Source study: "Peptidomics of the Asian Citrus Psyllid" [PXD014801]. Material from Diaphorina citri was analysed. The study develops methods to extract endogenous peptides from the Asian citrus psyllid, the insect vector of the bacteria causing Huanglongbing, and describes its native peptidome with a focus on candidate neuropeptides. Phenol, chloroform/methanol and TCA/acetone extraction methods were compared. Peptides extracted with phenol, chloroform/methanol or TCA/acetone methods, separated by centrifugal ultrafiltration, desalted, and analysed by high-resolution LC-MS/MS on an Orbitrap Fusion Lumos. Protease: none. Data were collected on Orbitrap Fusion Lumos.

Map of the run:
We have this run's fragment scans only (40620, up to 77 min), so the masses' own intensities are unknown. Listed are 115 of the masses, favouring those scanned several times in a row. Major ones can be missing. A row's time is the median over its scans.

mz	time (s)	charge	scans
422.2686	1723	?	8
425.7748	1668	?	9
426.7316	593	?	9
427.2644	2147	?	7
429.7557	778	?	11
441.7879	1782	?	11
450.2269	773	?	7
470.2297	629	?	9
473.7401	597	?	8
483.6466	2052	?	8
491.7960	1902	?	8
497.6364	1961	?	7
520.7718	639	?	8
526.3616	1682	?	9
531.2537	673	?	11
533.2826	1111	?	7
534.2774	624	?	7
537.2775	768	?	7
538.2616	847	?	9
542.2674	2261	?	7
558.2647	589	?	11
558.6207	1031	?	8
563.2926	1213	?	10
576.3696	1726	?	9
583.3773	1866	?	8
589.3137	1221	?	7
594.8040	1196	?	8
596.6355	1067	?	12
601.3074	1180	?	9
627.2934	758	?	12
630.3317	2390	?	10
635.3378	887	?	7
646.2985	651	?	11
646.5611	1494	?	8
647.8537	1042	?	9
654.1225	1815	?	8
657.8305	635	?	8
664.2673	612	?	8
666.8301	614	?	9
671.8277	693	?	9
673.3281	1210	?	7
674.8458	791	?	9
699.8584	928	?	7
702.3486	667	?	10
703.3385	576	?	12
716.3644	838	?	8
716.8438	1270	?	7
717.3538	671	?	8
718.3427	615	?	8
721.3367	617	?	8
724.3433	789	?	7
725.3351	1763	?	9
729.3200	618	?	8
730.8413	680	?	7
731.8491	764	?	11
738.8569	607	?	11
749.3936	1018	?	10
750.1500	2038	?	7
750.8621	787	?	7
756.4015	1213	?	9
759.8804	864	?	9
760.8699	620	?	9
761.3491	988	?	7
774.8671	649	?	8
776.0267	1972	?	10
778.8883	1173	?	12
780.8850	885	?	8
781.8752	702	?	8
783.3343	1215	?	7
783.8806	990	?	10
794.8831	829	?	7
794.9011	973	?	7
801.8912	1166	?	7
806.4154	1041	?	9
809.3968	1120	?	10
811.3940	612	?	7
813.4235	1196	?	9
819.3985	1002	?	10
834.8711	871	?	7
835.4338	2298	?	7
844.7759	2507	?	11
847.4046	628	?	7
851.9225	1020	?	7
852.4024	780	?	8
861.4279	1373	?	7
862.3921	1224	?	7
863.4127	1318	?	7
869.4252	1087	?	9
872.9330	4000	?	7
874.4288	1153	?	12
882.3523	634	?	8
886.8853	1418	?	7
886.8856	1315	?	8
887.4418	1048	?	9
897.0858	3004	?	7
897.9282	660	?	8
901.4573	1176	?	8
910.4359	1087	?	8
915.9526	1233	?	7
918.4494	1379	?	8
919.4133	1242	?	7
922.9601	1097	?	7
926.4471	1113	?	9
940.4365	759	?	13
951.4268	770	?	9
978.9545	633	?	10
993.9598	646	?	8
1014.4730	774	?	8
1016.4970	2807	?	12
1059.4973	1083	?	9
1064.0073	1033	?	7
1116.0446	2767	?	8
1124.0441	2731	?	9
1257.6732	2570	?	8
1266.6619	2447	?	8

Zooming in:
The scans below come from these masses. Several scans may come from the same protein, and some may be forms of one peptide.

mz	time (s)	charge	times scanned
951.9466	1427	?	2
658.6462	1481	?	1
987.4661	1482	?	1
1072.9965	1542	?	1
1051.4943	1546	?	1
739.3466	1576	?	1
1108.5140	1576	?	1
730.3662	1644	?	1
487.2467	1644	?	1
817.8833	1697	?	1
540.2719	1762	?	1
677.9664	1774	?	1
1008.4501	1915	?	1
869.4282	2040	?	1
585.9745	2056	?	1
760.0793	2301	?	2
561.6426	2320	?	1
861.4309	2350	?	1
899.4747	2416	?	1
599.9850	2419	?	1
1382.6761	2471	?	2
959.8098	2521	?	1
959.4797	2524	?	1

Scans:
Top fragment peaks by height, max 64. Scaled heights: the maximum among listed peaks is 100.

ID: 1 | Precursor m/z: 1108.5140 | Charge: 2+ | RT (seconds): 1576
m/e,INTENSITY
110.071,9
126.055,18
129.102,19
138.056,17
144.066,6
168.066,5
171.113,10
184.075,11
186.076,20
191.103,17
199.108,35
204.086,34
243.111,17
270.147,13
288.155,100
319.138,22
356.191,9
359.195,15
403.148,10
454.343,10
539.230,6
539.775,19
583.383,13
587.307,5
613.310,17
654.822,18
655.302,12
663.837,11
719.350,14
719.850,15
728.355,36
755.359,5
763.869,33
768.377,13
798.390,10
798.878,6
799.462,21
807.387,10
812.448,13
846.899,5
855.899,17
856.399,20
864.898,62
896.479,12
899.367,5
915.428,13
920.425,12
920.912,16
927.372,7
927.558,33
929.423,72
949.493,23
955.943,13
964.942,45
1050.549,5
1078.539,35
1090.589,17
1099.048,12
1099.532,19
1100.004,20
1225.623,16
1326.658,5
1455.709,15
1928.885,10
Sequence: NQIVRNSHEFTEASDEAPTA (prob. 99%)
Labelled peaks: 110.071 -> imm H, 171.113 -> int. PT-CO, 191.103 -> y2, 199.108 -> int. PT, 243.111 -> b2, 270.147 -> y3-H2O, 288.155 -> y3, 356.191 -> b3, 359.195 -> y4, 403.148 -> int. EASD, 613.310 -> b10++, 654.822 -> b11-H2O++, 663.837 -> b11++, 719.350 -> b12-H2O++, 719.850 -> b12-NH3++, 728.355 -> b12++, 755.359 -> b13-NH3++, 763.869 -> b13++, 798.390 -> b14-H2O++, 798.878 -> b14-NH3++, 807.387 -> b14++, 812.448 -> b7, 855.899 -> b15-H2O++, 856.399 -> b15-NH3++, 864.898 -> b15++, 920.425 -> b16-H2O++, 920.912 -> b16-NH3++, 929.423 -> b16++, 949.493 -> b8, 955.943 -> b17-H2O++, 964.942 -> b17++, 1050.549 -> a9, 1078.539 -> b9, 1100.004 -> precursor-NH3++, 1225.623 -> b10, 1326.658 -> b11, 1455.709 -> b12, 1928.885 -> b17

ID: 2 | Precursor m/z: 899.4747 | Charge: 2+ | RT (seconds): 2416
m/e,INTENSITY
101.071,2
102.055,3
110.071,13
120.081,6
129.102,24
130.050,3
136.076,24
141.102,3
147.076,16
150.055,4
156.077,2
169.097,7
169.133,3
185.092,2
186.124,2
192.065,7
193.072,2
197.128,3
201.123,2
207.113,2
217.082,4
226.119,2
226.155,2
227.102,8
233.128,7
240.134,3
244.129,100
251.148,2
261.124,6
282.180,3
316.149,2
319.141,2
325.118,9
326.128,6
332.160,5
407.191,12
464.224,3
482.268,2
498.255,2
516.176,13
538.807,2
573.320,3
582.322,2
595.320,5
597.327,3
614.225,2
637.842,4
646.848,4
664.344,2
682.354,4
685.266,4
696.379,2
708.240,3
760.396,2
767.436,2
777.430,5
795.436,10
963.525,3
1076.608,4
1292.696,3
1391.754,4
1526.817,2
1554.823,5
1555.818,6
Sequence: DTKHLSLPAISEVYPQ (prob. 99%)
Labelled peaks: 101.071 -> imm Q, 102.055 -> imm E, 110.071 -> imm H, 130.050 -> y1-NH3, 136.076 -> imm Y, 141.102 -> int. PA-CO, 147.076 -> y1, 169.097 -> int. PA, 201.123 -> int. LS, 217.082 -> b2, 226.119 -> y2-H2O, 227.102 -> y2-NH3, 233.128 -> int. YP-CO, 244.129 -> y2, 251.148 -> int. HL, 261.124 -> int. YP, 282.180 -> int. LPA, 316.149 -> int. SEV, 407.191 -> y3, 464.224 -> b4-H2O, 482.268 -> b9++, 498.255 -> int. PAISE, 538.807 -> b10++, 573.320 -> b11-H2O++, 582.322 -> b11++, 595.320 -> b5, 597.327 -> int. PAISEV, 637.842 -> b12-H2O++, 646.848 -> b12++, 664.344 -> b6-H2O, 682.354 -> b6, 696.379 -> b13++, 767.436 -> a7, 777.430 -> b7-H2O, 795.436 -> b7, 963.525 -> b9, 1076.608 -> b10, 1292.696 -> b12, 1391.754 -> b13, 1526.817 -> a14, 1554.823 -> b14, 1555.818 -> b14 iso1

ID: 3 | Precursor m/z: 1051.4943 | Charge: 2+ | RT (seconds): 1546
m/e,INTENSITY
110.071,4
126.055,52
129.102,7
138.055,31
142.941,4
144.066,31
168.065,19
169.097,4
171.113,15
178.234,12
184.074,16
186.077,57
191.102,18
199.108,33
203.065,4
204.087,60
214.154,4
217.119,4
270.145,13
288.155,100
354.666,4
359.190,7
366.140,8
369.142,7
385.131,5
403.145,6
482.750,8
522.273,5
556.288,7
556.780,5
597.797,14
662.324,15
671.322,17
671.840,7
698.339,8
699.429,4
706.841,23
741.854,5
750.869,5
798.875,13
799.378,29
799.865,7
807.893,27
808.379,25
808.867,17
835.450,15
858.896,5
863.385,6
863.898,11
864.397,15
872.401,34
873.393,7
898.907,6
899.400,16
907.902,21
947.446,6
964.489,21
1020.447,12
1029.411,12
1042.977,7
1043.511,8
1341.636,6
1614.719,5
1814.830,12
Against scan 1, the neutral mass is about 114.04 Da lighter. Shared peaks include that scan's y2, y3 and y4. Moved by the same mass, divided by the ion's charge: scan 1's b8 to 835.450 (b7 here), b9 to 964.489 (b8 here), b10++ to 556.288 (b9++ here), b12++ to 671.322 (b11++ here), b13++ to 706.841 (b12++ here).
Sequence: QIVRNSHEFTEASDEAPTA (prob. 98%)
Labelled peaks: 110.071 -> imm H, 169.097 -> int. AP, 171.113 -> int. PT-CO, 191.102 -> y2, 199.108 -> int. PT, 203.065 -> int. SD, 214.154 -> a2, 270.145 -> y3-H2O, 288.155 -> y3, 359.190 -> y4, 403.145 -> int. EASD, 556.288 -> b9++, 597.797 -> b10-H2O++, 662.324 -> b11-H2O++, 671.322 -> b11++, 698.339 -> b12-NH3++, 706.841 -> b12++, 741.854 -> b13-NH3++, 798.875 -> b14-H2O++, 799.378 -> b14-NH3++, 807.893 -> b14++, 835.450 -> b7, 863.385 -> b15-H2O++, 863.898 -> b15-NH3++, 864.397 -> b15-NH3++ iso1, 872.401 -> b15++, 898.907 -> b16-H2O++, 899.400 -> b16-NH3++, 907.902 -> b16++, 947.446 -> b17-H2O++, 964.489 -> b8, 1042.977 -> precursor-NH3++, 1341.636 -> b11, 1614.719 -> b14, 1814.830 -> b16

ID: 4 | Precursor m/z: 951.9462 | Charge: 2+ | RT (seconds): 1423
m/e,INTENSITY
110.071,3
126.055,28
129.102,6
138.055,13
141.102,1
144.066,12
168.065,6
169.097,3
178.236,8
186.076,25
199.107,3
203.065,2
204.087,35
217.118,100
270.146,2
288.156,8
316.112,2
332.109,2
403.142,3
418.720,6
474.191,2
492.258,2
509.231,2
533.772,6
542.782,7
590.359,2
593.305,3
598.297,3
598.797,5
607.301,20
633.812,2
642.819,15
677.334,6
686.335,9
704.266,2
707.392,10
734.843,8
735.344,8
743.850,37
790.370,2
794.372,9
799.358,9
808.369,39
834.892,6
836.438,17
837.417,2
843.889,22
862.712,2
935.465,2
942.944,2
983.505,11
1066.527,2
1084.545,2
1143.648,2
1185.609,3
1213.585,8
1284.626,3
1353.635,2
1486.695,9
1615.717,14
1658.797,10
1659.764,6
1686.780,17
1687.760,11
Relative to scan 3, this peptide measures about 199.10 Da lighter. Moved by the same mass, divided by the ion's charge: scan 3's b12++ to 607.301 (b10++ here), b16 to 1615.717 (b14 here), b16++ to 808.369 (b14++ here).
Sequence: IVRNSHEFTEASDEAPT (prob. 99%)
Labelled peaks: 110.071 -> imm H, 141.102 -> int. AP-CO, 169.097 -> int. AP, 199.107 -> y2-H2O, 203.065 -> int. SD, 217.118 -> y2, 270.146 -> y3-H2O, 288.156 -> y3, 316.112 -> int. DEA, 332.109 -> int. SDE, 403.142 -> int. EASD, 492.258 -> b8++, 533.772 -> b9-H2O++, 542.782 -> b9++, 598.297 -> b10-H2O++, 598.797 -> b10-NH3++, 607.301 -> b10++, 633.812 -> b11-H2O++, 642.819 -> b11++, 677.334 -> b12-H2O++, 686.335 -> b12++, 707.392 -> b6, 734.843 -> b13-H2O++, 735.344 -> b13-NH3++, 743.850 -> b13++, 799.358 -> b14-H2O++, 808.369 -> b14++, 834.892 -> b15-H2O++, 836.438 -> b7, 843.889 -> b15++, 942.944 -> precursor-H2O++, 983.505 -> b8, 1066.527 -> b9-H2O, 1084.545 -> b9, 1213.585 -> b10, 1284.626 -> b11, 1353.635 -> b12-H2O, 1486.695 -> b13, 1615.717 -> b14, 1686.780 -> b15

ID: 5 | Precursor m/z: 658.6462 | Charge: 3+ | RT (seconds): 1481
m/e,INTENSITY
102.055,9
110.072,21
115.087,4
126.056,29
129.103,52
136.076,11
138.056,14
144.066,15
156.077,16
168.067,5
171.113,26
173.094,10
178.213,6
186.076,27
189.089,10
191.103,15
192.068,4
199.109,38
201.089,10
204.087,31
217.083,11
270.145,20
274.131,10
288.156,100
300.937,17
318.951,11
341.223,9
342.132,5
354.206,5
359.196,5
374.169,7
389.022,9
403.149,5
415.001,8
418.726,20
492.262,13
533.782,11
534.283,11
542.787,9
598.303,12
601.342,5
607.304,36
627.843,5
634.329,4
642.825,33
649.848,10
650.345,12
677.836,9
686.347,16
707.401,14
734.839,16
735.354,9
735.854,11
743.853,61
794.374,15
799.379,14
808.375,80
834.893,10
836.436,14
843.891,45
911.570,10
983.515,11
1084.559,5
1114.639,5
Against scan 4, the neutral mass is about 71.04 Da heavier. Recurring here: that scan's b9, b9++, b10++, b11++, b12++, b13++, b14++ and b15++. Moved by the same mass: that scan's y2 to 288.156 (y3 here), y3 to 359.196 (y4 here).
Sequence: IVRNSHEFTEASDEAPTA (prob. 99%)
Labelled peaks: 102.055 -> imm E, 110.072 -> imm H, 171.113 -> int. PT-CO, 173.094 -> y2-H2O, 191.103 -> y2, 199.109 -> int. PT, 201.089 -> int. EA, 270.145 -> y3-H2O, 288.156 -> y3, 354.206 -> b6++, 359.196 -> y4, 403.149 -> int. EASD, 418.726 -> b7++, 492.262 -> b8++, 533.782 -> b9-H2O++, 534.283 -> b9-H2O++ iso1, 542.787 -> b9++, 598.303 -> b10-H2O++, 607.304 -> b10++, 642.825 -> b11++, 677.836 -> b12-NH3++, 686.347 -> b12++, 707.401 -> b6, 734.839 -> b13-H2O++, 735.354 -> b13-NH3++, 735.854 -> b13-NH3++ iso1, 743.853 -> b13++, 799.379 -> b14-H2O++, 808.375 -> b14++, 834.893 -> b15-H2O++, 836.436 -> b7, 843.891 -> b15++, 983.515 -> b8, 1084.559 -> b9

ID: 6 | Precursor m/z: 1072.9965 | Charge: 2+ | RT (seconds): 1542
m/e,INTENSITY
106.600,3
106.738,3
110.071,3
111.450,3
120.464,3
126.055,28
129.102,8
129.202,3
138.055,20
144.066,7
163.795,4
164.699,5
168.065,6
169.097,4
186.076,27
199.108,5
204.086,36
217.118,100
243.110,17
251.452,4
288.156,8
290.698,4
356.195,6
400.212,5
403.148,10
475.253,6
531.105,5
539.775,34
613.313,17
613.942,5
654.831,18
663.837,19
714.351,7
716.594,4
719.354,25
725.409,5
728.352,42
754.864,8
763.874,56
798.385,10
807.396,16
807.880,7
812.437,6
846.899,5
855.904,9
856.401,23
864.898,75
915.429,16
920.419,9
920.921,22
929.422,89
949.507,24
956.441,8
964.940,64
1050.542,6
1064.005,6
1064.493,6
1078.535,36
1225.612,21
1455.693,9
Compared with scan 1, this peptide measures about 71.03 Da lighter. Recurring here: scan 1's b11++, b12, b12++, b13++, b14++, b15++, b16++ and b17++. Shifted by that mass: that scan's y3 to 217.118 (y2 here), y4 to 288.156 (y3 here).
Sequence: NQIVRNSHEFTEASDEAPT (prob. 99%)
Labelled peaks: 110.071 -> imm H, 169.097 -> int. AP, 199.108 -> y2-H2O, 217.118 -> y2, 243.110 -> b2, 288.156 -> y3, 356.195 -> b3, 403.148 -> int. EASD, 539.775 -> b9++, 613.313 -> b10++, 654.831 -> b11-H2O++, 663.837 -> b11++, 719.354 -> b12-H2O++, 725.409 -> b6, 728.352 -> b12++, 754.864 -> b13-H2O++, 763.874 -> b13++, 798.385 -> b14-H2O++, 807.396 -> b14++, 812.437 -> b7, 855.904 -> b15-H2O++, 856.401 -> b15-NH3++, 864.898 -> b15++, 920.419 -> b16-H2O++, 920.921 -> b16-NH3++, 929.422 -> b16++, 949.507 -> b8, 956.441 -> b17-NH3++, 964.940 -> b17++, 1050.542 -> a9, 1064.005 -> precursor-H2O++, 1064.493 -> precursor-NH3++, 1078.535 -> b9, 1225.612 -> b10, 1455.693 -> b12

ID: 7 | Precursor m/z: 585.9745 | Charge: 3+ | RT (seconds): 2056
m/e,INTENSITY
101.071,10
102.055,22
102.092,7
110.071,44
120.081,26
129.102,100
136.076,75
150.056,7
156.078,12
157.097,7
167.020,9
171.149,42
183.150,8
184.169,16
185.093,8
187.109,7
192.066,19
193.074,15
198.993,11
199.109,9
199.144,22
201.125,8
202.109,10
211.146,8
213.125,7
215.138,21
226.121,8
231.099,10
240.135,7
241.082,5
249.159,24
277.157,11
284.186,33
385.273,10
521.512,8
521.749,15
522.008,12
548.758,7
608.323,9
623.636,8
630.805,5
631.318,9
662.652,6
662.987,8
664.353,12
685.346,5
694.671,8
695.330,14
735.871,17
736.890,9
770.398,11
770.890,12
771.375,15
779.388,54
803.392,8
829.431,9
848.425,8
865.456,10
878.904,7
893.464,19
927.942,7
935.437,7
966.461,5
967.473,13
Sequence: VVSPLMTYKEYGRVN (prob. 90%)
Labelled peaks: 102.055 -> imm E, 136.076 -> imm Y, 171.149 -> a2, 199.144 -> b2, 608.323 -> y5, 630.805 -> y10++, 735.871 -> y12++, 770.398 -> y13-H2O++, 770.890 -> y13-NH3++, 779.388 -> y13++, 848.425 -> y7-NH3, 865.456 -> y7

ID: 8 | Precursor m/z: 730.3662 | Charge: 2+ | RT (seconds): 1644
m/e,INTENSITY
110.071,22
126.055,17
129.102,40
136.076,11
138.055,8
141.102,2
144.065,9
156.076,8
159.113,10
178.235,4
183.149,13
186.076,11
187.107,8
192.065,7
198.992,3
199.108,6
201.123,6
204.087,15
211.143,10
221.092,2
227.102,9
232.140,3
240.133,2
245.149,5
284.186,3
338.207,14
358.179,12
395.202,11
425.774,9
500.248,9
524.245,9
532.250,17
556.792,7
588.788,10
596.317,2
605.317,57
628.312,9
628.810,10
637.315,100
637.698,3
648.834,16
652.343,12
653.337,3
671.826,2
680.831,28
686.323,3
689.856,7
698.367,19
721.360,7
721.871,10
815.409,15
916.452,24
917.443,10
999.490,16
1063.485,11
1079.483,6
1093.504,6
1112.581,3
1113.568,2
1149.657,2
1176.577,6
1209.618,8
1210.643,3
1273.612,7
Sequence: VSPLM[Oxidation]TYKEYGR (prob. 99%)
Labelled peaks: 136.076 -> imm Y, 159.113 -> a2, 183.149 -> int. PL-CO, 187.107 -> b2, 211.143 -> int. PL, 221.092 -> int. YG, 232.140 -> y2, 358.179 -> int. PLM[Oxidation], 395.202 -> y3, 500.248 -> y8-CH4SO++, 524.245 -> y4, 532.250 -> y8++, 556.792 -> y9-CH4SO++, 588.788 -> y9++, 605.317 -> y10-CH4SO++, 628.312 -> y10-H2O++, 628.810 -> y10-NH3++, 637.315 -> y10++, 648.834 -> y11-CH4SO++, 652.343 -> y5, 671.826 -> y11-H2O++, 680.831 -> y11++, 698.367 -> precursor-CH4SO++, 721.360 -> precursor-H2O++, 815.409 -> y6, 916.452 -> y7, 999.490 -> y8-CH4SO, 1063.485 -> y8, 1176.577 -> y9, 1209.618 -> y10-CH4SO, 1273.612 -> y10

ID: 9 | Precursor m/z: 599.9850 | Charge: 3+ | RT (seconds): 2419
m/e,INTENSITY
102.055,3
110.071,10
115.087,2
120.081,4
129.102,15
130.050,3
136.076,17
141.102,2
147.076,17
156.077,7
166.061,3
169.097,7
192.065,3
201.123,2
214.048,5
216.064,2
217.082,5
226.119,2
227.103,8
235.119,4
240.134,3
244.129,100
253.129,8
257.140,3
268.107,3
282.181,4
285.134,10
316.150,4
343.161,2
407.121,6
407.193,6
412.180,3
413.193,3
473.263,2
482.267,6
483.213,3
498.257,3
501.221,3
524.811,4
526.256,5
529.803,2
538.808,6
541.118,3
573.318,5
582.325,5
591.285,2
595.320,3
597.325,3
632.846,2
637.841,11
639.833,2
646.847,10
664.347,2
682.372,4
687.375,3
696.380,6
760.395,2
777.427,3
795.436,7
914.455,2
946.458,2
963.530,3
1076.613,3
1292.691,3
The same neutral mass as scan 2, at another charge and at about the same time. Recurring here: scan 2's b10++, b11++, b12, b12++, b13++, y1, y2 and y3.
Sequence: DTKHLSLPAISEVYPQ (prob. 99%)
Labelled peaks: 102.055 -> imm E, 110.071 -> imm H, 130.050 -> y1-NH3, 136.076 -> imm Y, 141.102 -> int. PA-CO, 147.076 -> y1, 169.097 -> int. PA, 201.123 -> int. LS, 217.082 -> b2, 226.119 -> y2-H2O, 227.103 -> y2-NH3, 244.129 -> y2, 282.181 -> int. LPA, 316.150 -> int. SEV, 407.193 -> y3, 473.263 -> b9-H2O++, 482.267 -> b9++, 498.257 -> int. PAISE, 529.803 -> b10-H2O++, 538.808 -> b10++, 573.318 -> b11-H2O++, 582.325 -> b11++, 595.320 -> b5, 597.325 -> int. PAISEV, 637.841 -> b12-H2O++, 646.847 -> b12++, 664.347 -> b6-H2O, 687.375 -> b13-H2O++, 696.380 -> b13++, 777.427 -> b7-H2O, 795.436 -> b7, 963.530 -> b9, 1076.613 -> b10, 1292.691 -> b12

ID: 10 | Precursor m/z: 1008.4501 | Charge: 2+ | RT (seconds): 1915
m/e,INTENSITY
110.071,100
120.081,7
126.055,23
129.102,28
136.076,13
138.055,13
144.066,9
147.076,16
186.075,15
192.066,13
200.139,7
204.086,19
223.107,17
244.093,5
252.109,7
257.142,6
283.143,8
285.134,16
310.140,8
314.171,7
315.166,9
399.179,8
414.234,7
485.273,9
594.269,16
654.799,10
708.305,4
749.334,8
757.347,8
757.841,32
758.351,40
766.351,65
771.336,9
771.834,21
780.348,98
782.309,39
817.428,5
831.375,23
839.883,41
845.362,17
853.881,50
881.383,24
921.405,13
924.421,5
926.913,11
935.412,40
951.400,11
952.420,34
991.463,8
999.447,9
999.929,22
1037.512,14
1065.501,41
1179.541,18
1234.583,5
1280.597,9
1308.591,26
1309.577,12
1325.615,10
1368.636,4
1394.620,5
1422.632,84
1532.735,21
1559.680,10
Sequence: SYMREDVALNENHFYQ (prob. 99%)
Labelled peaks: 110.071 -> imm H, 120.081 -> imm F, 136.076 -> imm Y, 147.076 -> y1, 223.107 -> a2, 244.093 -> int. NE, 252.109 -> int. NH, 285.134 -> int. HF, 310.140 -> y2, 399.179 -> int. NHF, 594.269 -> y4, 654.799 -> b11++, 708.305 -> y5, 771.336 -> b13-H2O++, 771.834 -> b13-NH3++, 780.348 -> b13++, 782.309 -> b6, 845.362 -> b14-NH3++, 853.881 -> b14++, 881.383 -> b7, 924.421 -> a8, 926.913 -> b15-NH3++, 935.412 -> b15++, 951.400 -> y7, 952.420 -> b8, 999.447 -> precursor-H2O++, 999.929 -> precursor-NH3++, 1037.512 -> a9, 1065.501 -> b9, 1179.541 -> b10, 1234.583 -> y10, 1280.597 -> a11, 1308.591 -> b11, 1422.632 -> b12, 1559.680 -> b13

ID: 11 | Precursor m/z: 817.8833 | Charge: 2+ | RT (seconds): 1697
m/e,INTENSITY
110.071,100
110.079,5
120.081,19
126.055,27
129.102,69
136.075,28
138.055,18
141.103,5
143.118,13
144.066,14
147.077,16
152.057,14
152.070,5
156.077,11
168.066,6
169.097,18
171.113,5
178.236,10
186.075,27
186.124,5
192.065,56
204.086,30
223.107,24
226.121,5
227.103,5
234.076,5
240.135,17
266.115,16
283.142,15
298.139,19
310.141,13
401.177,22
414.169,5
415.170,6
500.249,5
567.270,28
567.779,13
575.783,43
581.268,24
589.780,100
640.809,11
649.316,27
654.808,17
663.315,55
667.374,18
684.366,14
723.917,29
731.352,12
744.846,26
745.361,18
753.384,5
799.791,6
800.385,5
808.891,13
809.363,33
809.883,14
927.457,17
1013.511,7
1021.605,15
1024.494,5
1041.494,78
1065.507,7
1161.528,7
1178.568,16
Relative to scan 10, the neutral mass is about 381.13 Da lighter. The peaks in common include scan 10's y1 and y2. Moved by the same mass: that scan's b6 to 401.177 (b3 here), b7 to 500.249 (b4 here), b9 to 684.366 (b6 here), b11 to 927.457 (b8 here), b12 to 1041.494 (b9 here).
Sequence: REDVALNENHFYQ (prob. 99%)
Labelled peaks: 110.071 -> imm H, 120.081 -> imm F, 136.075 -> imm Y, 143.118 -> int. VA-CO, 147.077 -> y1, 171.113 -> int. VA, 310.141 -> y2, 401.177 -> b3, 500.249 -> b4, 581.268 -> b10-NH3++, 589.780 -> b10++, 654.808 -> b11-NH3++, 663.315 -> b11++, 684.366 -> b6, 744.846 -> b12++, 809.363 -> precursor-NH3++, 927.457 -> b8, 1041.494 -> b9, 1161.528 -> b10-NH3, 1178.568 -> b10

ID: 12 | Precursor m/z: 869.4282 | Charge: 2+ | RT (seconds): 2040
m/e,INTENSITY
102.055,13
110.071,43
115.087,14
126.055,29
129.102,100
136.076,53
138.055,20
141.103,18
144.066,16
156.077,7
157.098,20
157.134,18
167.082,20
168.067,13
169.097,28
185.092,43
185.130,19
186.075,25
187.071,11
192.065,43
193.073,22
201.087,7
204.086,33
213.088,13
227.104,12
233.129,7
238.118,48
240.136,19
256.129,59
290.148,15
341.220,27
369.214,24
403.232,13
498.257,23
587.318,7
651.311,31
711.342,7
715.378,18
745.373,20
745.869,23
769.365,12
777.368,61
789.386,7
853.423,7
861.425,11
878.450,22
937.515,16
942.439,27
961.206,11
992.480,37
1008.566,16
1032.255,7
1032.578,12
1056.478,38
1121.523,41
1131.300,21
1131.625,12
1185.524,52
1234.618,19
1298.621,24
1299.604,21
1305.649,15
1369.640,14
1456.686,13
Sequence: LAPSALENYQTM[Oxidation]LRD (prob. 99%)
Labelled peaks: 102.055 -> imm E, 136.076 -> imm Y, 157.134 -> a2, 185.130 -> b2, 238.118 -> int. APS-H2O, 256.129 -> int. APS, 290.148 -> y2, 341.220 -> a4, 369.214 -> b4, 403.232 -> y3, 498.257 -> int. PSALE, 587.318 -> y5-CH4SO, 651.311 -> y5, 715.378 -> y6-CH4SO, 745.373 -> y13-CH4SO++, 745.869 -> y13-CH4SO++ iso1, 777.368 -> y13++, 942.439 -> y7, 992.480 -> y8-CH4SO, 1056.478 -> y8, 1121.523 -> y9-CH4SO, 1185.524 -> y9, 1234.618 -> y10-CH4SO, 1298.621 -> y10, 1305.649 -> y11-CH4SO, 1369.640 -> y11, 1456.686 -> y12

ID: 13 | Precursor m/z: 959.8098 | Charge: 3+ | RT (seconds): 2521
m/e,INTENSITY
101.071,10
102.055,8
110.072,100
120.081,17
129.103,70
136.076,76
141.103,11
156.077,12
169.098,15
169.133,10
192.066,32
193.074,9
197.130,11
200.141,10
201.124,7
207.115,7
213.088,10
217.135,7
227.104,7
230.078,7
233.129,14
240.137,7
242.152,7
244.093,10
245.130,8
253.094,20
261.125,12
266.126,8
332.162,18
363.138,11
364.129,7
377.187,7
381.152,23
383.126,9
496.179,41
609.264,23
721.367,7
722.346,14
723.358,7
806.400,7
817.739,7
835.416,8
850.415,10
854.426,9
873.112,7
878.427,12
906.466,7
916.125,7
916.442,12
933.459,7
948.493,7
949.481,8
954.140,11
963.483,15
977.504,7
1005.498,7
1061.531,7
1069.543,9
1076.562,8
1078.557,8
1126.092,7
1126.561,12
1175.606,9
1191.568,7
Sequence: DQHDILQLLENVHQQNQNQHQANI (prob. 90%)
Labelled peaks: 101.071 -> imm Q, 102.055 -> imm E, 110.072 -> imm H, 244.093 -> b2, 363.138 -> b3-H2O, 364.129 -> b3-NH3, 381.152 -> b3, 496.179 -> b4, 609.264 -> b5, 722.346 -> b6, 850.415 -> b7, 906.466 -> b15++, 954.140 -> precursor-NH3+++, 963.483 -> b8, 1005.498 -> y17-H2O++, 1069.543 -> y18-H2O++, 1076.562 -> b9, 1126.561 -> y19-NH3++

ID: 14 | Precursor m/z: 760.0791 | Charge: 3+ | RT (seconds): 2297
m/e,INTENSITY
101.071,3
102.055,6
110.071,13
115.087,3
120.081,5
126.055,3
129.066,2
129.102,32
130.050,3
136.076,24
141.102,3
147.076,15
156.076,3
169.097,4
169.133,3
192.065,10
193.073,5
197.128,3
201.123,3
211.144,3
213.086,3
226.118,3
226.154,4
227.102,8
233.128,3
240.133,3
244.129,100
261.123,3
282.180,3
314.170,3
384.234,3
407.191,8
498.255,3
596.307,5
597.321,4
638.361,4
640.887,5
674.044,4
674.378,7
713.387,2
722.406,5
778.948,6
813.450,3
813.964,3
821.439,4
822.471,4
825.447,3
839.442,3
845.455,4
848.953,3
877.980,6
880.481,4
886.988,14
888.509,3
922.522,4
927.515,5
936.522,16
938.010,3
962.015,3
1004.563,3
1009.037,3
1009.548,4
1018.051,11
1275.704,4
Against scan 2, the neutral mass is about 480.28 Da heavier. The peaks in common include scan 2's y1, y2 and y3. Moved by the same mass, divided by the ion's charge: that scan's b7 to 1275.704 (b11 here), b9++ to 722.406 (b13++ here), b10++ to 778.948 (b14++ here), b11++ to 822.471 (b15++ here), b12++ to 886.988 (b16++ here).
Sequence: VQRPDTKHLSLPAISEVYPQ (prob. 99%)
Labelled peaks: 101.071 -> imm Q, 102.055 -> imm E, 110.071 -> imm H, 129.066 -> y1-H2O, 130.050 -> y1-NH3, 136.076 -> imm Y, 141.102 -> int. PA-CO, 147.076 -> y1, 169.097 -> int. PA, 201.123 -> int. LS, 211.144 -> int. LP, 213.086 -> int. PD, 226.118 -> y2-H2O, 227.102 -> y2-NH3, 233.128 -> int. YP-CO, 244.129 -> y2, 261.123 -> int. YP, 282.180 -> int. LPA, 384.234 -> b3, 407.191 -> y3, 498.255 -> int. PAISE, 596.307 -> b5, 597.321 -> int. PAISEV, 638.361 -> b11++, 722.406 -> b13++, 778.948 -> b14++, 813.450 -> b15-H2O++, 822.471 -> b15++, 825.447 -> b7, 877.980 -> b16-H2O++, 886.988 -> b16++, 927.515 -> b17-H2O++, 936.522 -> b17++, 1009.037 -> b18-H2O++, 1009.548 -> b18-NH3++, 1018.051 -> b18++, 1275.704 -> b11

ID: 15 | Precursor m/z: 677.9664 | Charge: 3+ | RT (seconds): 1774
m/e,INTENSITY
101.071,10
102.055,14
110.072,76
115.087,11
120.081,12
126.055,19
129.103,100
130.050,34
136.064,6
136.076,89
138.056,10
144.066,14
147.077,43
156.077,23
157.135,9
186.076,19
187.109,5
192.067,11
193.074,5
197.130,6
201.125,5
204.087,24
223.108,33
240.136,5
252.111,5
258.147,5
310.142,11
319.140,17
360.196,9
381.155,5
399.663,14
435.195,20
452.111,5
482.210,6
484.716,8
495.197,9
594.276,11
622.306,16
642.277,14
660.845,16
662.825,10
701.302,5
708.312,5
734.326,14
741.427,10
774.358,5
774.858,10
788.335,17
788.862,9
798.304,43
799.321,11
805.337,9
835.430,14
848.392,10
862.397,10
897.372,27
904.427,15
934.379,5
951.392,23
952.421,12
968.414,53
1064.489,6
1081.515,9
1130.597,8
Relative to scan 10, the neutral mass is about 15.99 Da heavier. The peaks in common include that scan's y1, y2, y4, y5 and y7. Shifted by that mass, divided by the ion's charge: scan 10's b6 to 798.304, b7 to 897.372, b8 to 968.414, b9 to 1081.515, b13++ to 788.335.
Sequence: SYM[Oxidation]REDVALNENHFYQ (prob. 99%)
Labelled peaks: 101.071 -> imm Q, 102.055 -> imm E, 110.072 -> imm H, 120.081 -> imm F, 130.050 -> y1-NH3, 136.076 -> imm Y, 147.077 -> y1, 223.108 -> a2, 252.111 -> int. NH, 310.142 -> y2, 381.155 -> int. ENH, 399.663 -> b6++, 484.716 -> b8++, 495.197 -> int. NENH, 594.276 -> y4, 708.312 -> y5, 788.335 -> b13++, 798.304 -> b6, 897.372 -> b7, 934.379 -> y7-NH3, 951.392 -> y7, 968.414 -> b8, 1064.489 -> y8, 1081.515 -> b9

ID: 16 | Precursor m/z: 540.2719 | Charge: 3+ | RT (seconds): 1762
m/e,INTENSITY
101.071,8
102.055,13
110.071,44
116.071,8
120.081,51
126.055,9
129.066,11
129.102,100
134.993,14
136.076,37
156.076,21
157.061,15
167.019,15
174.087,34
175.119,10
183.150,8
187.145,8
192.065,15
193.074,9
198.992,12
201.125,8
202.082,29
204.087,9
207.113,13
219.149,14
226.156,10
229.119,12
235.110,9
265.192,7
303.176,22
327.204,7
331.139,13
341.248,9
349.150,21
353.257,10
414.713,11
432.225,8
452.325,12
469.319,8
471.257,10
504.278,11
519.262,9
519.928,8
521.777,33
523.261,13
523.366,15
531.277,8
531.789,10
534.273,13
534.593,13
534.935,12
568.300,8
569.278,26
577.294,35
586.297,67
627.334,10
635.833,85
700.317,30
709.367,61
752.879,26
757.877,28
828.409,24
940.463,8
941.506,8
Sequence: NSFVETIKMHEQR (prob. 99%)
Labelled peaks: 101.071 -> imm Q, 102.055 -> imm E, 110.071 -> imm H, 120.081 -> imm F, 174.087 -> a2, 175.119 -> y1, 201.125 -> int. VE-CO, 202.082 -> b2, 207.113 -> int. SF-CO, 229.119 -> int. VE, 235.110 -> int. SF, 303.176 -> y2, 331.139 -> b3-H2O, 349.150 -> b3, 414.713 -> y6++, 432.225 -> y3, 471.257 -> y7++, 521.777 -> y8++, 534.273 -> precursor-H2O+++, 534.593 -> precursor-NH3+++, 569.278 -> y4, 577.294 -> y9-H2O++, 586.297 -> y9++, 635.833 -> y10++, 700.317 -> y5, 709.367 -> y11++, 752.879 -> y12++, 828.409 -> y6, 941.506 -> y7

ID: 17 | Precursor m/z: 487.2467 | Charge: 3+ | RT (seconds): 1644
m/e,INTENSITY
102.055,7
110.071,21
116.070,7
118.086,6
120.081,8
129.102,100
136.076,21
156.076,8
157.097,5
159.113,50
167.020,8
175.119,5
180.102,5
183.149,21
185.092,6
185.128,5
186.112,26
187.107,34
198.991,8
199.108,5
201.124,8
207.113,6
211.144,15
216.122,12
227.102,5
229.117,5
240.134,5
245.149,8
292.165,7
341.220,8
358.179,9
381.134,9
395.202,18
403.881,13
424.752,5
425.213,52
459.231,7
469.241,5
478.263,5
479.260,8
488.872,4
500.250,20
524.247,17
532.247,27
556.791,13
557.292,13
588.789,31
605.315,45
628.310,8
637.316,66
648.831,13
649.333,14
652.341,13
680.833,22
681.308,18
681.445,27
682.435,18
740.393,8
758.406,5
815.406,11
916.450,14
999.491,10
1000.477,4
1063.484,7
The same neutral mass as scan 8, at another charge and at about the same time. The peaks in common include that scan's y5, y6, y7, y8, y8++, y9++, y10++ and y11++.
Sequence: VSPLM[Oxidation]TYKEYGR (prob. 99%)
Labelled peaks: 102.055 -> imm E, 136.076 -> imm Y, 159.113 -> a2, 175.119 -> y1, 187.107 -> b2, 358.179 -> int. PLM[Oxidation], 395.202 -> y3, 425.213 -> y10+++, 500.250 -> y8-CH4SO++, 524.247 -> y4, 532.247 -> y8++, 556.791 -> y9-CH4SO++, 557.292 -> y9-CH4SO++ iso1, 588.789 -> y9++, 605.315 -> y10-CH4SO++, 628.310 -> y10-H2O++, 637.316 -> y10++, 648.831 -> y11-CH4SO++, 649.333 -> y11-CH4SO++ iso1, 652.341 -> y5, 680.833 -> y11++, 815.406 -> y6, 916.450 -> y7, 999.491 -> y8-CH4SO, 1063.484 -> y8

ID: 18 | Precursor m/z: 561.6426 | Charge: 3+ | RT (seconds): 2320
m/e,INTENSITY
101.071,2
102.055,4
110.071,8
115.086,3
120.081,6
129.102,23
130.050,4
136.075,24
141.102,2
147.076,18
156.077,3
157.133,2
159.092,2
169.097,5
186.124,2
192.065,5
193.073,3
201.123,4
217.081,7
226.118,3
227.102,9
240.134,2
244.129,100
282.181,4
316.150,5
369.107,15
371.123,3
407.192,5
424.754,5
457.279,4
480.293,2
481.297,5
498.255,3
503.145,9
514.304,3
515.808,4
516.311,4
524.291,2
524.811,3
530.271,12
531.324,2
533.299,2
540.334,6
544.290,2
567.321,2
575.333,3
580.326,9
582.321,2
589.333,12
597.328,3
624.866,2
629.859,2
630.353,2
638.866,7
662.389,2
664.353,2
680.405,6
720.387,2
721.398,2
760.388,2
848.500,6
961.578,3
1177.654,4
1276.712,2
Against scan 9, the neutral mass is about 115.03 Da lighter. Shared peaks include scan 9's y1, y2 and y3. Moved by the same mass, divided by the ion's charge: that scan's b5 to 480.293 (b4 here), b7 to 680.405 (b6 here), b9 to 848.500 (b8 here), b9++ to 424.754 (b8++ here), b10 to 961.578 (b9 here).
Sequence: TKHLSLPAISEVYPQ (prob. 99%)
Labelled peaks: 101.071 -> imm Q, 102.055 -> imm E, 110.071 -> imm H, 130.050 -> y1-NH3, 136.075 -> imm Y, 141.102 -> int. PA-CO, 147.076 -> y1, 169.097 -> int. PA, 201.123 -> int. LS, 217.081 -> int. SE, 226.118 -> y2-H2O, 227.102 -> y2-NH3, 244.129 -> y2, 282.181 -> int. LPA, 316.150 -> int. SEV, 407.192 -> y3, 424.754 -> b8++, 480.293 -> b4, 481.297 -> b9++, 498.255 -> int. PAISE, 515.808 -> b10-H2O++, 516.311 -> b10-H2O++ iso1, 524.811 -> b10++, 567.321 -> b5, 580.326 -> b11-H2O++, 589.333 -> b11++, 629.859 -> b12-H2O++, 630.353 -> b12-NH3++, 638.866 -> b12++, 662.389 -> b6-H2O, 680.405 -> b6, 720.387 -> b13++, 848.500 -> b8, 961.578 -> b9, 1177.654 -> b11, 1276.712 -> b12

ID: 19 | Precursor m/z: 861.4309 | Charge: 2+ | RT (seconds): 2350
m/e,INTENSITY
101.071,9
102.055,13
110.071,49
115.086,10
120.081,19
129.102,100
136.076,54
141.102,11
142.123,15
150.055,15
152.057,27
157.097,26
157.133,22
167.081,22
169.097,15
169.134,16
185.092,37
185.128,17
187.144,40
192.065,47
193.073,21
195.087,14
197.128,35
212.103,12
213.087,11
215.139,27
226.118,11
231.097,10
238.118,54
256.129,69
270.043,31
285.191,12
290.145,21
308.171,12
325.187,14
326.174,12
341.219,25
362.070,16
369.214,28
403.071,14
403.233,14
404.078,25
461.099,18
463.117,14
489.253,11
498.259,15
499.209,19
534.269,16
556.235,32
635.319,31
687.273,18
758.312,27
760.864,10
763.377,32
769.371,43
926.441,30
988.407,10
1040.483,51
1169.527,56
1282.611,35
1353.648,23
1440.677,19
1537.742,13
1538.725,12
Compared with scan 12, this peptide measures about 15.99 Da lighter. The peaks in common include that scan's b2, b4, y2 and y3. Shifted by that mass: scan 12's y5 to 635.319, y7 to 926.441, y8 to 1040.483, y9 to 1169.527, y10 to 1282.611.
Sequence: LAPSALENYQTMLRD (prob. 99%)
Labelled peaks: 101.071 -> imm Q, 102.055 -> imm E, 136.076 -> imm Y, 157.133 -> a2, 185.128 -> b2, 238.118 -> int. APS-H2O, 256.129 -> int. APS, 290.145 -> y2, 341.219 -> a4, 369.214 -> b4, 403.233 -> y3, 498.259 -> int. PSALE, 534.269 -> y4, 635.319 -> y5, 760.864 -> y13-NH3++, 763.377 -> y6, 769.371 -> y13++, 926.441 -> y7, 1040.483 -> y8, 1169.527 -> y9, 1282.611 -> y10, 1353.648 -> y11, 1440.677 -> y12, 1537.742 -> y13

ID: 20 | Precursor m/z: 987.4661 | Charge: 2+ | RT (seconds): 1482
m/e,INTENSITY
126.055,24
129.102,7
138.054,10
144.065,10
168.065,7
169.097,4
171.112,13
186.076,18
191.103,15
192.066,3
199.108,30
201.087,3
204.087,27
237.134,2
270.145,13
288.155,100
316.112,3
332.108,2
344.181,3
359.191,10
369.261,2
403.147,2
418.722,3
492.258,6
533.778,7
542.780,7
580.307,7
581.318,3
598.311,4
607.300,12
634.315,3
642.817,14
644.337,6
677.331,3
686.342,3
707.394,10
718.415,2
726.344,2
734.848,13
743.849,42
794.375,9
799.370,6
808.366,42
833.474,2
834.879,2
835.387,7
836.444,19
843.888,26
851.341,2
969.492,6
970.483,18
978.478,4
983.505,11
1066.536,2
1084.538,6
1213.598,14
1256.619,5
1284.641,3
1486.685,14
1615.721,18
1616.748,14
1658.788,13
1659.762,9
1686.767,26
Same neutral mass as scan 5, in a different charge state and at about the same time. Recurring here: that scan's b11++, b12++, b13++, b14++, b15++, y2, y3 and y4.
Sequence: IVRNSHEFTEASDEAPTA (prob. 99%)
Labelled peaks: 169.097 -> int. AP, 171.112 -> int. PT-CO, 191.103 -> y2, 199.108 -> int. PT, 201.087 -> int. EA, 270.145 -> y3-H2O, 288.155 -> y3, 316.112 -> int. DEA, 332.108 -> int. SDE, 359.191 -> y4, 369.261 -> b3, 403.147 -> int. EASD, 533.778 -> b9-H2O++, 542.780 -> b9++, 607.300 -> b10++, 642.817 -> b11++, 677.331 -> b12-H2O++, 686.342 -> b12++, 707.394 -> b6, 734.848 -> b13-H2O++, 743.849 -> b13++, 799.370 -> b14-H2O++, 808.366 -> b14++, 834.879 -> b15-H2O++, 836.444 -> b7, 843.888 -> b15++, 983.505 -> b8, 1066.536 -> b9-H2O, 1084.538 -> b9, 1213.598 -> b10, 1284.641 -> b11, 1486.685 -> b13, 1615.721 -> b14, 1686.767 -> b15

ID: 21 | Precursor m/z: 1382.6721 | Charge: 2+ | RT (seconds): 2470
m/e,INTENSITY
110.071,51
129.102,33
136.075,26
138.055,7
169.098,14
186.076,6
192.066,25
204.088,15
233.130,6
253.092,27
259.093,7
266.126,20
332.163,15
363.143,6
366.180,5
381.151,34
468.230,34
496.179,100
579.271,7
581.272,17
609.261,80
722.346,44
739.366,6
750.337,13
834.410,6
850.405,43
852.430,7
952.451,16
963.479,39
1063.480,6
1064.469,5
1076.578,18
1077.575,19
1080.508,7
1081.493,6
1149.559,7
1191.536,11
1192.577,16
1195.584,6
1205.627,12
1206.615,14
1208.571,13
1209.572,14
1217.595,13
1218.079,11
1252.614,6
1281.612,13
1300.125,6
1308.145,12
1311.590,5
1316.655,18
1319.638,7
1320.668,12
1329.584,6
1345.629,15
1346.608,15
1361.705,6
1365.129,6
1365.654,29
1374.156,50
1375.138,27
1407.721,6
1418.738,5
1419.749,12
Relative to scan 13, the neutral mass is about 113.08 Da lighter. Recurring here: scan 13's b3, b4, b5, b6, b7, b8 and b9.
Sequence: DQHDILQLLENVHQQNQNQHQAN (prob. 90%)
Labelled peaks: 110.071 -> imm H, 253.092 -> int. HD, 266.126 -> int. QH, 332.163 -> y3, 363.143 -> b3-H2O, 381.151 -> b3, 496.179 -> b4, 581.272 -> a5, 609.261 -> b5, 722.346 -> b6, 850.405 -> b7, 963.479 -> b8, 1064.469 -> y9-NH3, 1076.578 -> b9, 1077.575 -> b9 iso1, 1081.493 -> y9, 1192.577 -> y20++, 1205.627 -> b10, 1208.571 -> b20-NH3++, 1252.614 -> y21-NH3++, 1308.145 -> b22-NH3++, 1316.655 -> b22++, 1319.638 -> b11, 1329.584 -> y11-NH3, 1346.608 -> y11, 1374.156 -> precursor-NH3++, 1418.738 -> b12

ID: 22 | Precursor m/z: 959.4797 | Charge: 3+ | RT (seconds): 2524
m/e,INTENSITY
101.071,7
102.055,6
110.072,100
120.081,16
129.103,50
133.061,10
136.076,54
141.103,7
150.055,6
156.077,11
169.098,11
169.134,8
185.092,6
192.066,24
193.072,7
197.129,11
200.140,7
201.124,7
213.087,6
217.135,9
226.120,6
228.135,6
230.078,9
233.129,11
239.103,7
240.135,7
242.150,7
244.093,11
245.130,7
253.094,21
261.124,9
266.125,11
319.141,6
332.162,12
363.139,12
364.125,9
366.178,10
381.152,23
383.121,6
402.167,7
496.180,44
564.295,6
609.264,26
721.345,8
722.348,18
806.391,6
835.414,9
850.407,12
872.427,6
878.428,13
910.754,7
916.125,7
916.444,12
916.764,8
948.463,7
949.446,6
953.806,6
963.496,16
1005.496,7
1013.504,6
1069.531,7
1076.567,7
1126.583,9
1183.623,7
Relative to scan 13, the neutral mass is about 0.99 Da lighter. Shared peaks include scan 13's b2, b3, b4, b5, b6, b7, b8 and b9.
Sequence: DQHDILQLLENVHQQNQNQHQANI-[Amidated] (prob. 90%)
Labelled peaks: 101.071 -> imm Q, 102.055 -> imm E, 110.072 -> imm H, 228.135 -> y2-NH3, 242.150 -> int. LQ, 244.093 -> b2, 253.094 -> int. HD, 266.125 -> int. QH, 363.139 -> b3-H2O, 364.125 -> b3-NH3, 366.178 -> int. HDI, 381.152 -> b3, 496.180 -> b4, 564.295 -> y5-NH3, 609.264 -> b5, 721.345 -> y12-NH3++, 722.348 -> b6, 806.391 -> y7-NH3, 850.407 -> b7, 948.463 -> y16-H2O++, 953.806 -> precursor-NH3+++, 963.496 -> b8, 1005.496 -> y17-NH3++, 1069.531 -> y18-NH3++, 1076.567 -> b9

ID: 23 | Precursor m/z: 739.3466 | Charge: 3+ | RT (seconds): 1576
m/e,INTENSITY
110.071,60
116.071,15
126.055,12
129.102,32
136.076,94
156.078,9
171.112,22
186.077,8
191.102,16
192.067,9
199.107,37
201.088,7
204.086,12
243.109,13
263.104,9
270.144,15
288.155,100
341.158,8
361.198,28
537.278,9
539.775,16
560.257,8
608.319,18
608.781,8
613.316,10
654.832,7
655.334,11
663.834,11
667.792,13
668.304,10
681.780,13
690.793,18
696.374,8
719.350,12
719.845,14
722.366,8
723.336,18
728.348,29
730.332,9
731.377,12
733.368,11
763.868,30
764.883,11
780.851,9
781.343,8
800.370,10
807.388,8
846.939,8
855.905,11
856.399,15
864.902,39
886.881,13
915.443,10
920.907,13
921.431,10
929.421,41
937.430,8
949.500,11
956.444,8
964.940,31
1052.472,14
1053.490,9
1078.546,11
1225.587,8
Same neutral mass as scan 1, at another charge and at about the same time. Shared peaks include that scan's b12++, b13++, b14++, b15++, b16++, b17++, y2 and y3.
Sequence: NQIVRNSHEFTEASDEAPTA (prob. 99%)
Labelled peaks: 110.071 -> imm H, 171.112 -> int. PT-CO, 191.102 -> y2, 199.107 -> int. PT, 201.088 -> int. EA, 243.109 -> b2, 270.144 -> y3-H2O, 288.155 -> y3, 539.775 -> b9++, 613.316 -> b10++, 654.832 -> b11-H2O++, 655.334 -> b11-H2O++ iso1, 663.834 -> b11++, 719.350 -> b12-H2O++, 719.845 -> b12-NH3++, 728.348 -> b12++, 763.868 -> b13++, 807.388 -> b14++, 855.905 -> b15-H2O++, 856.399 -> b15-NH3++, 864.902 -> b15++, 920.907 -> b16-NH3++, 929.421 -> b16++, 949.500 -> b8, 956.444 -> b17-NH3++, 964.940 -> b17++, 1078.546 -> b9, 1225.587 -> b10

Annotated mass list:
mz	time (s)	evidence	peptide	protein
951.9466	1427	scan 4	IVRNSHEFTEASDEAPT	Allergen Cr-PI (A0A1S4EI64)
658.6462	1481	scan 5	IVRNSHEFTEASDEAPTA	Allergen Cr-PI (A0A1S4EI64)
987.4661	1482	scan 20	IVRNSHEFTEASDEAPTA	Allergen Cr-PI (A0A1S4EI64)
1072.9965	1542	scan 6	NQIVRNSHEFTEASDEAPT	Allergen Cr-PI (A0A1S4EI64)
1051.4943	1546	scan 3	QIVRNSHEFTEASDEAPTA	Allergen Cr-PI (A0A1S4EI64)
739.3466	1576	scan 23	NQIVRNSHEFTEASDEAPTA	Allergen Cr-PI (A0A1S4EI64)
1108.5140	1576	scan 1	NQIVRNSHEFTEASDEAPTA	Allergen Cr-PI (A0A1S4EI64)
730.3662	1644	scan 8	VSPLM[Oxidation]TYKEYGR	Allergen Cr-PI (A0A1S4EI64)
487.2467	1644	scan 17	VSPLM[Oxidation]TYKEYGR	Allergen Cr-PI (A0A1S4EI64)
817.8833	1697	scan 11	REDVALNENHFYQ	Allergen Cr-PI (A0A1S4EI64)
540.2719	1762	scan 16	NSFVETIKMHEQR	Allergen Cr-PI (A0A1S4EI64)
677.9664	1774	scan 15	SYM[Oxidation]REDVALNENHFYQ	Allergen Cr-PI (A0A1S4EI64)
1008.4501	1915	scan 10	SYMREDVALNENHFYQ	Allergen Cr-PI (A0A1S4EI64)
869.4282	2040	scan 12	LAPSALENYQTM[Oxidation]LRD	Allergen Cr-PI (A0A1S4EI64)
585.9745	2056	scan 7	VVSPLMTYKEYGRVN	Allergen Cr-PI (A0A1S4EI64)
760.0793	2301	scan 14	VQRPDTKHLSLPAISEVYPQ	Allergen Cr-PI (A0A1S4EI64)
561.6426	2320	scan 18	TKHLSLPAISEVYPQ	Allergen Cr-PI (A0A1S4EI64)
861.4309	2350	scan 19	LAPSALENYQTMLRD	Allergen Cr-PI (A0A1S4EI64)
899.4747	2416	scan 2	DTKHLSLPAISEVYPQ	Allergen Cr-PI (A0A1S4EI64)
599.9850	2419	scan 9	DTKHLSLPAISEVYPQ	Allergen Cr-PI (A0A1S4EI64)
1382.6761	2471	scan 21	DQHDILQLLENVHQQNQNQHQAN	Allergen Cr-PI (A0A1S4EI64)
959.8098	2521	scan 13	DQHDILQLLENVHQQNQNQHQANI	Allergen Cr-PI (A0A1S4EI64)
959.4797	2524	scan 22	DQHDILQLLENVHQQNQNQHQANI-[Amidated]	Allergen Cr-PI (A0A1S4EI64)

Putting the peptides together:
- Scans 1, 2, 3, 4, 5, 6, 7, 8, 9, 10, 11, 12, 13, 14, 15, 16, 17, 18, 19, 20, 21, 22 and 23: 16 peptides of Allergen Cr-PI (LOC103514781, A0A1S4EI64). These scans cover residues 36-59, 149-168, 221-236, 450-462, 530-544, 585-599 and 833-852 of its 1078 residues.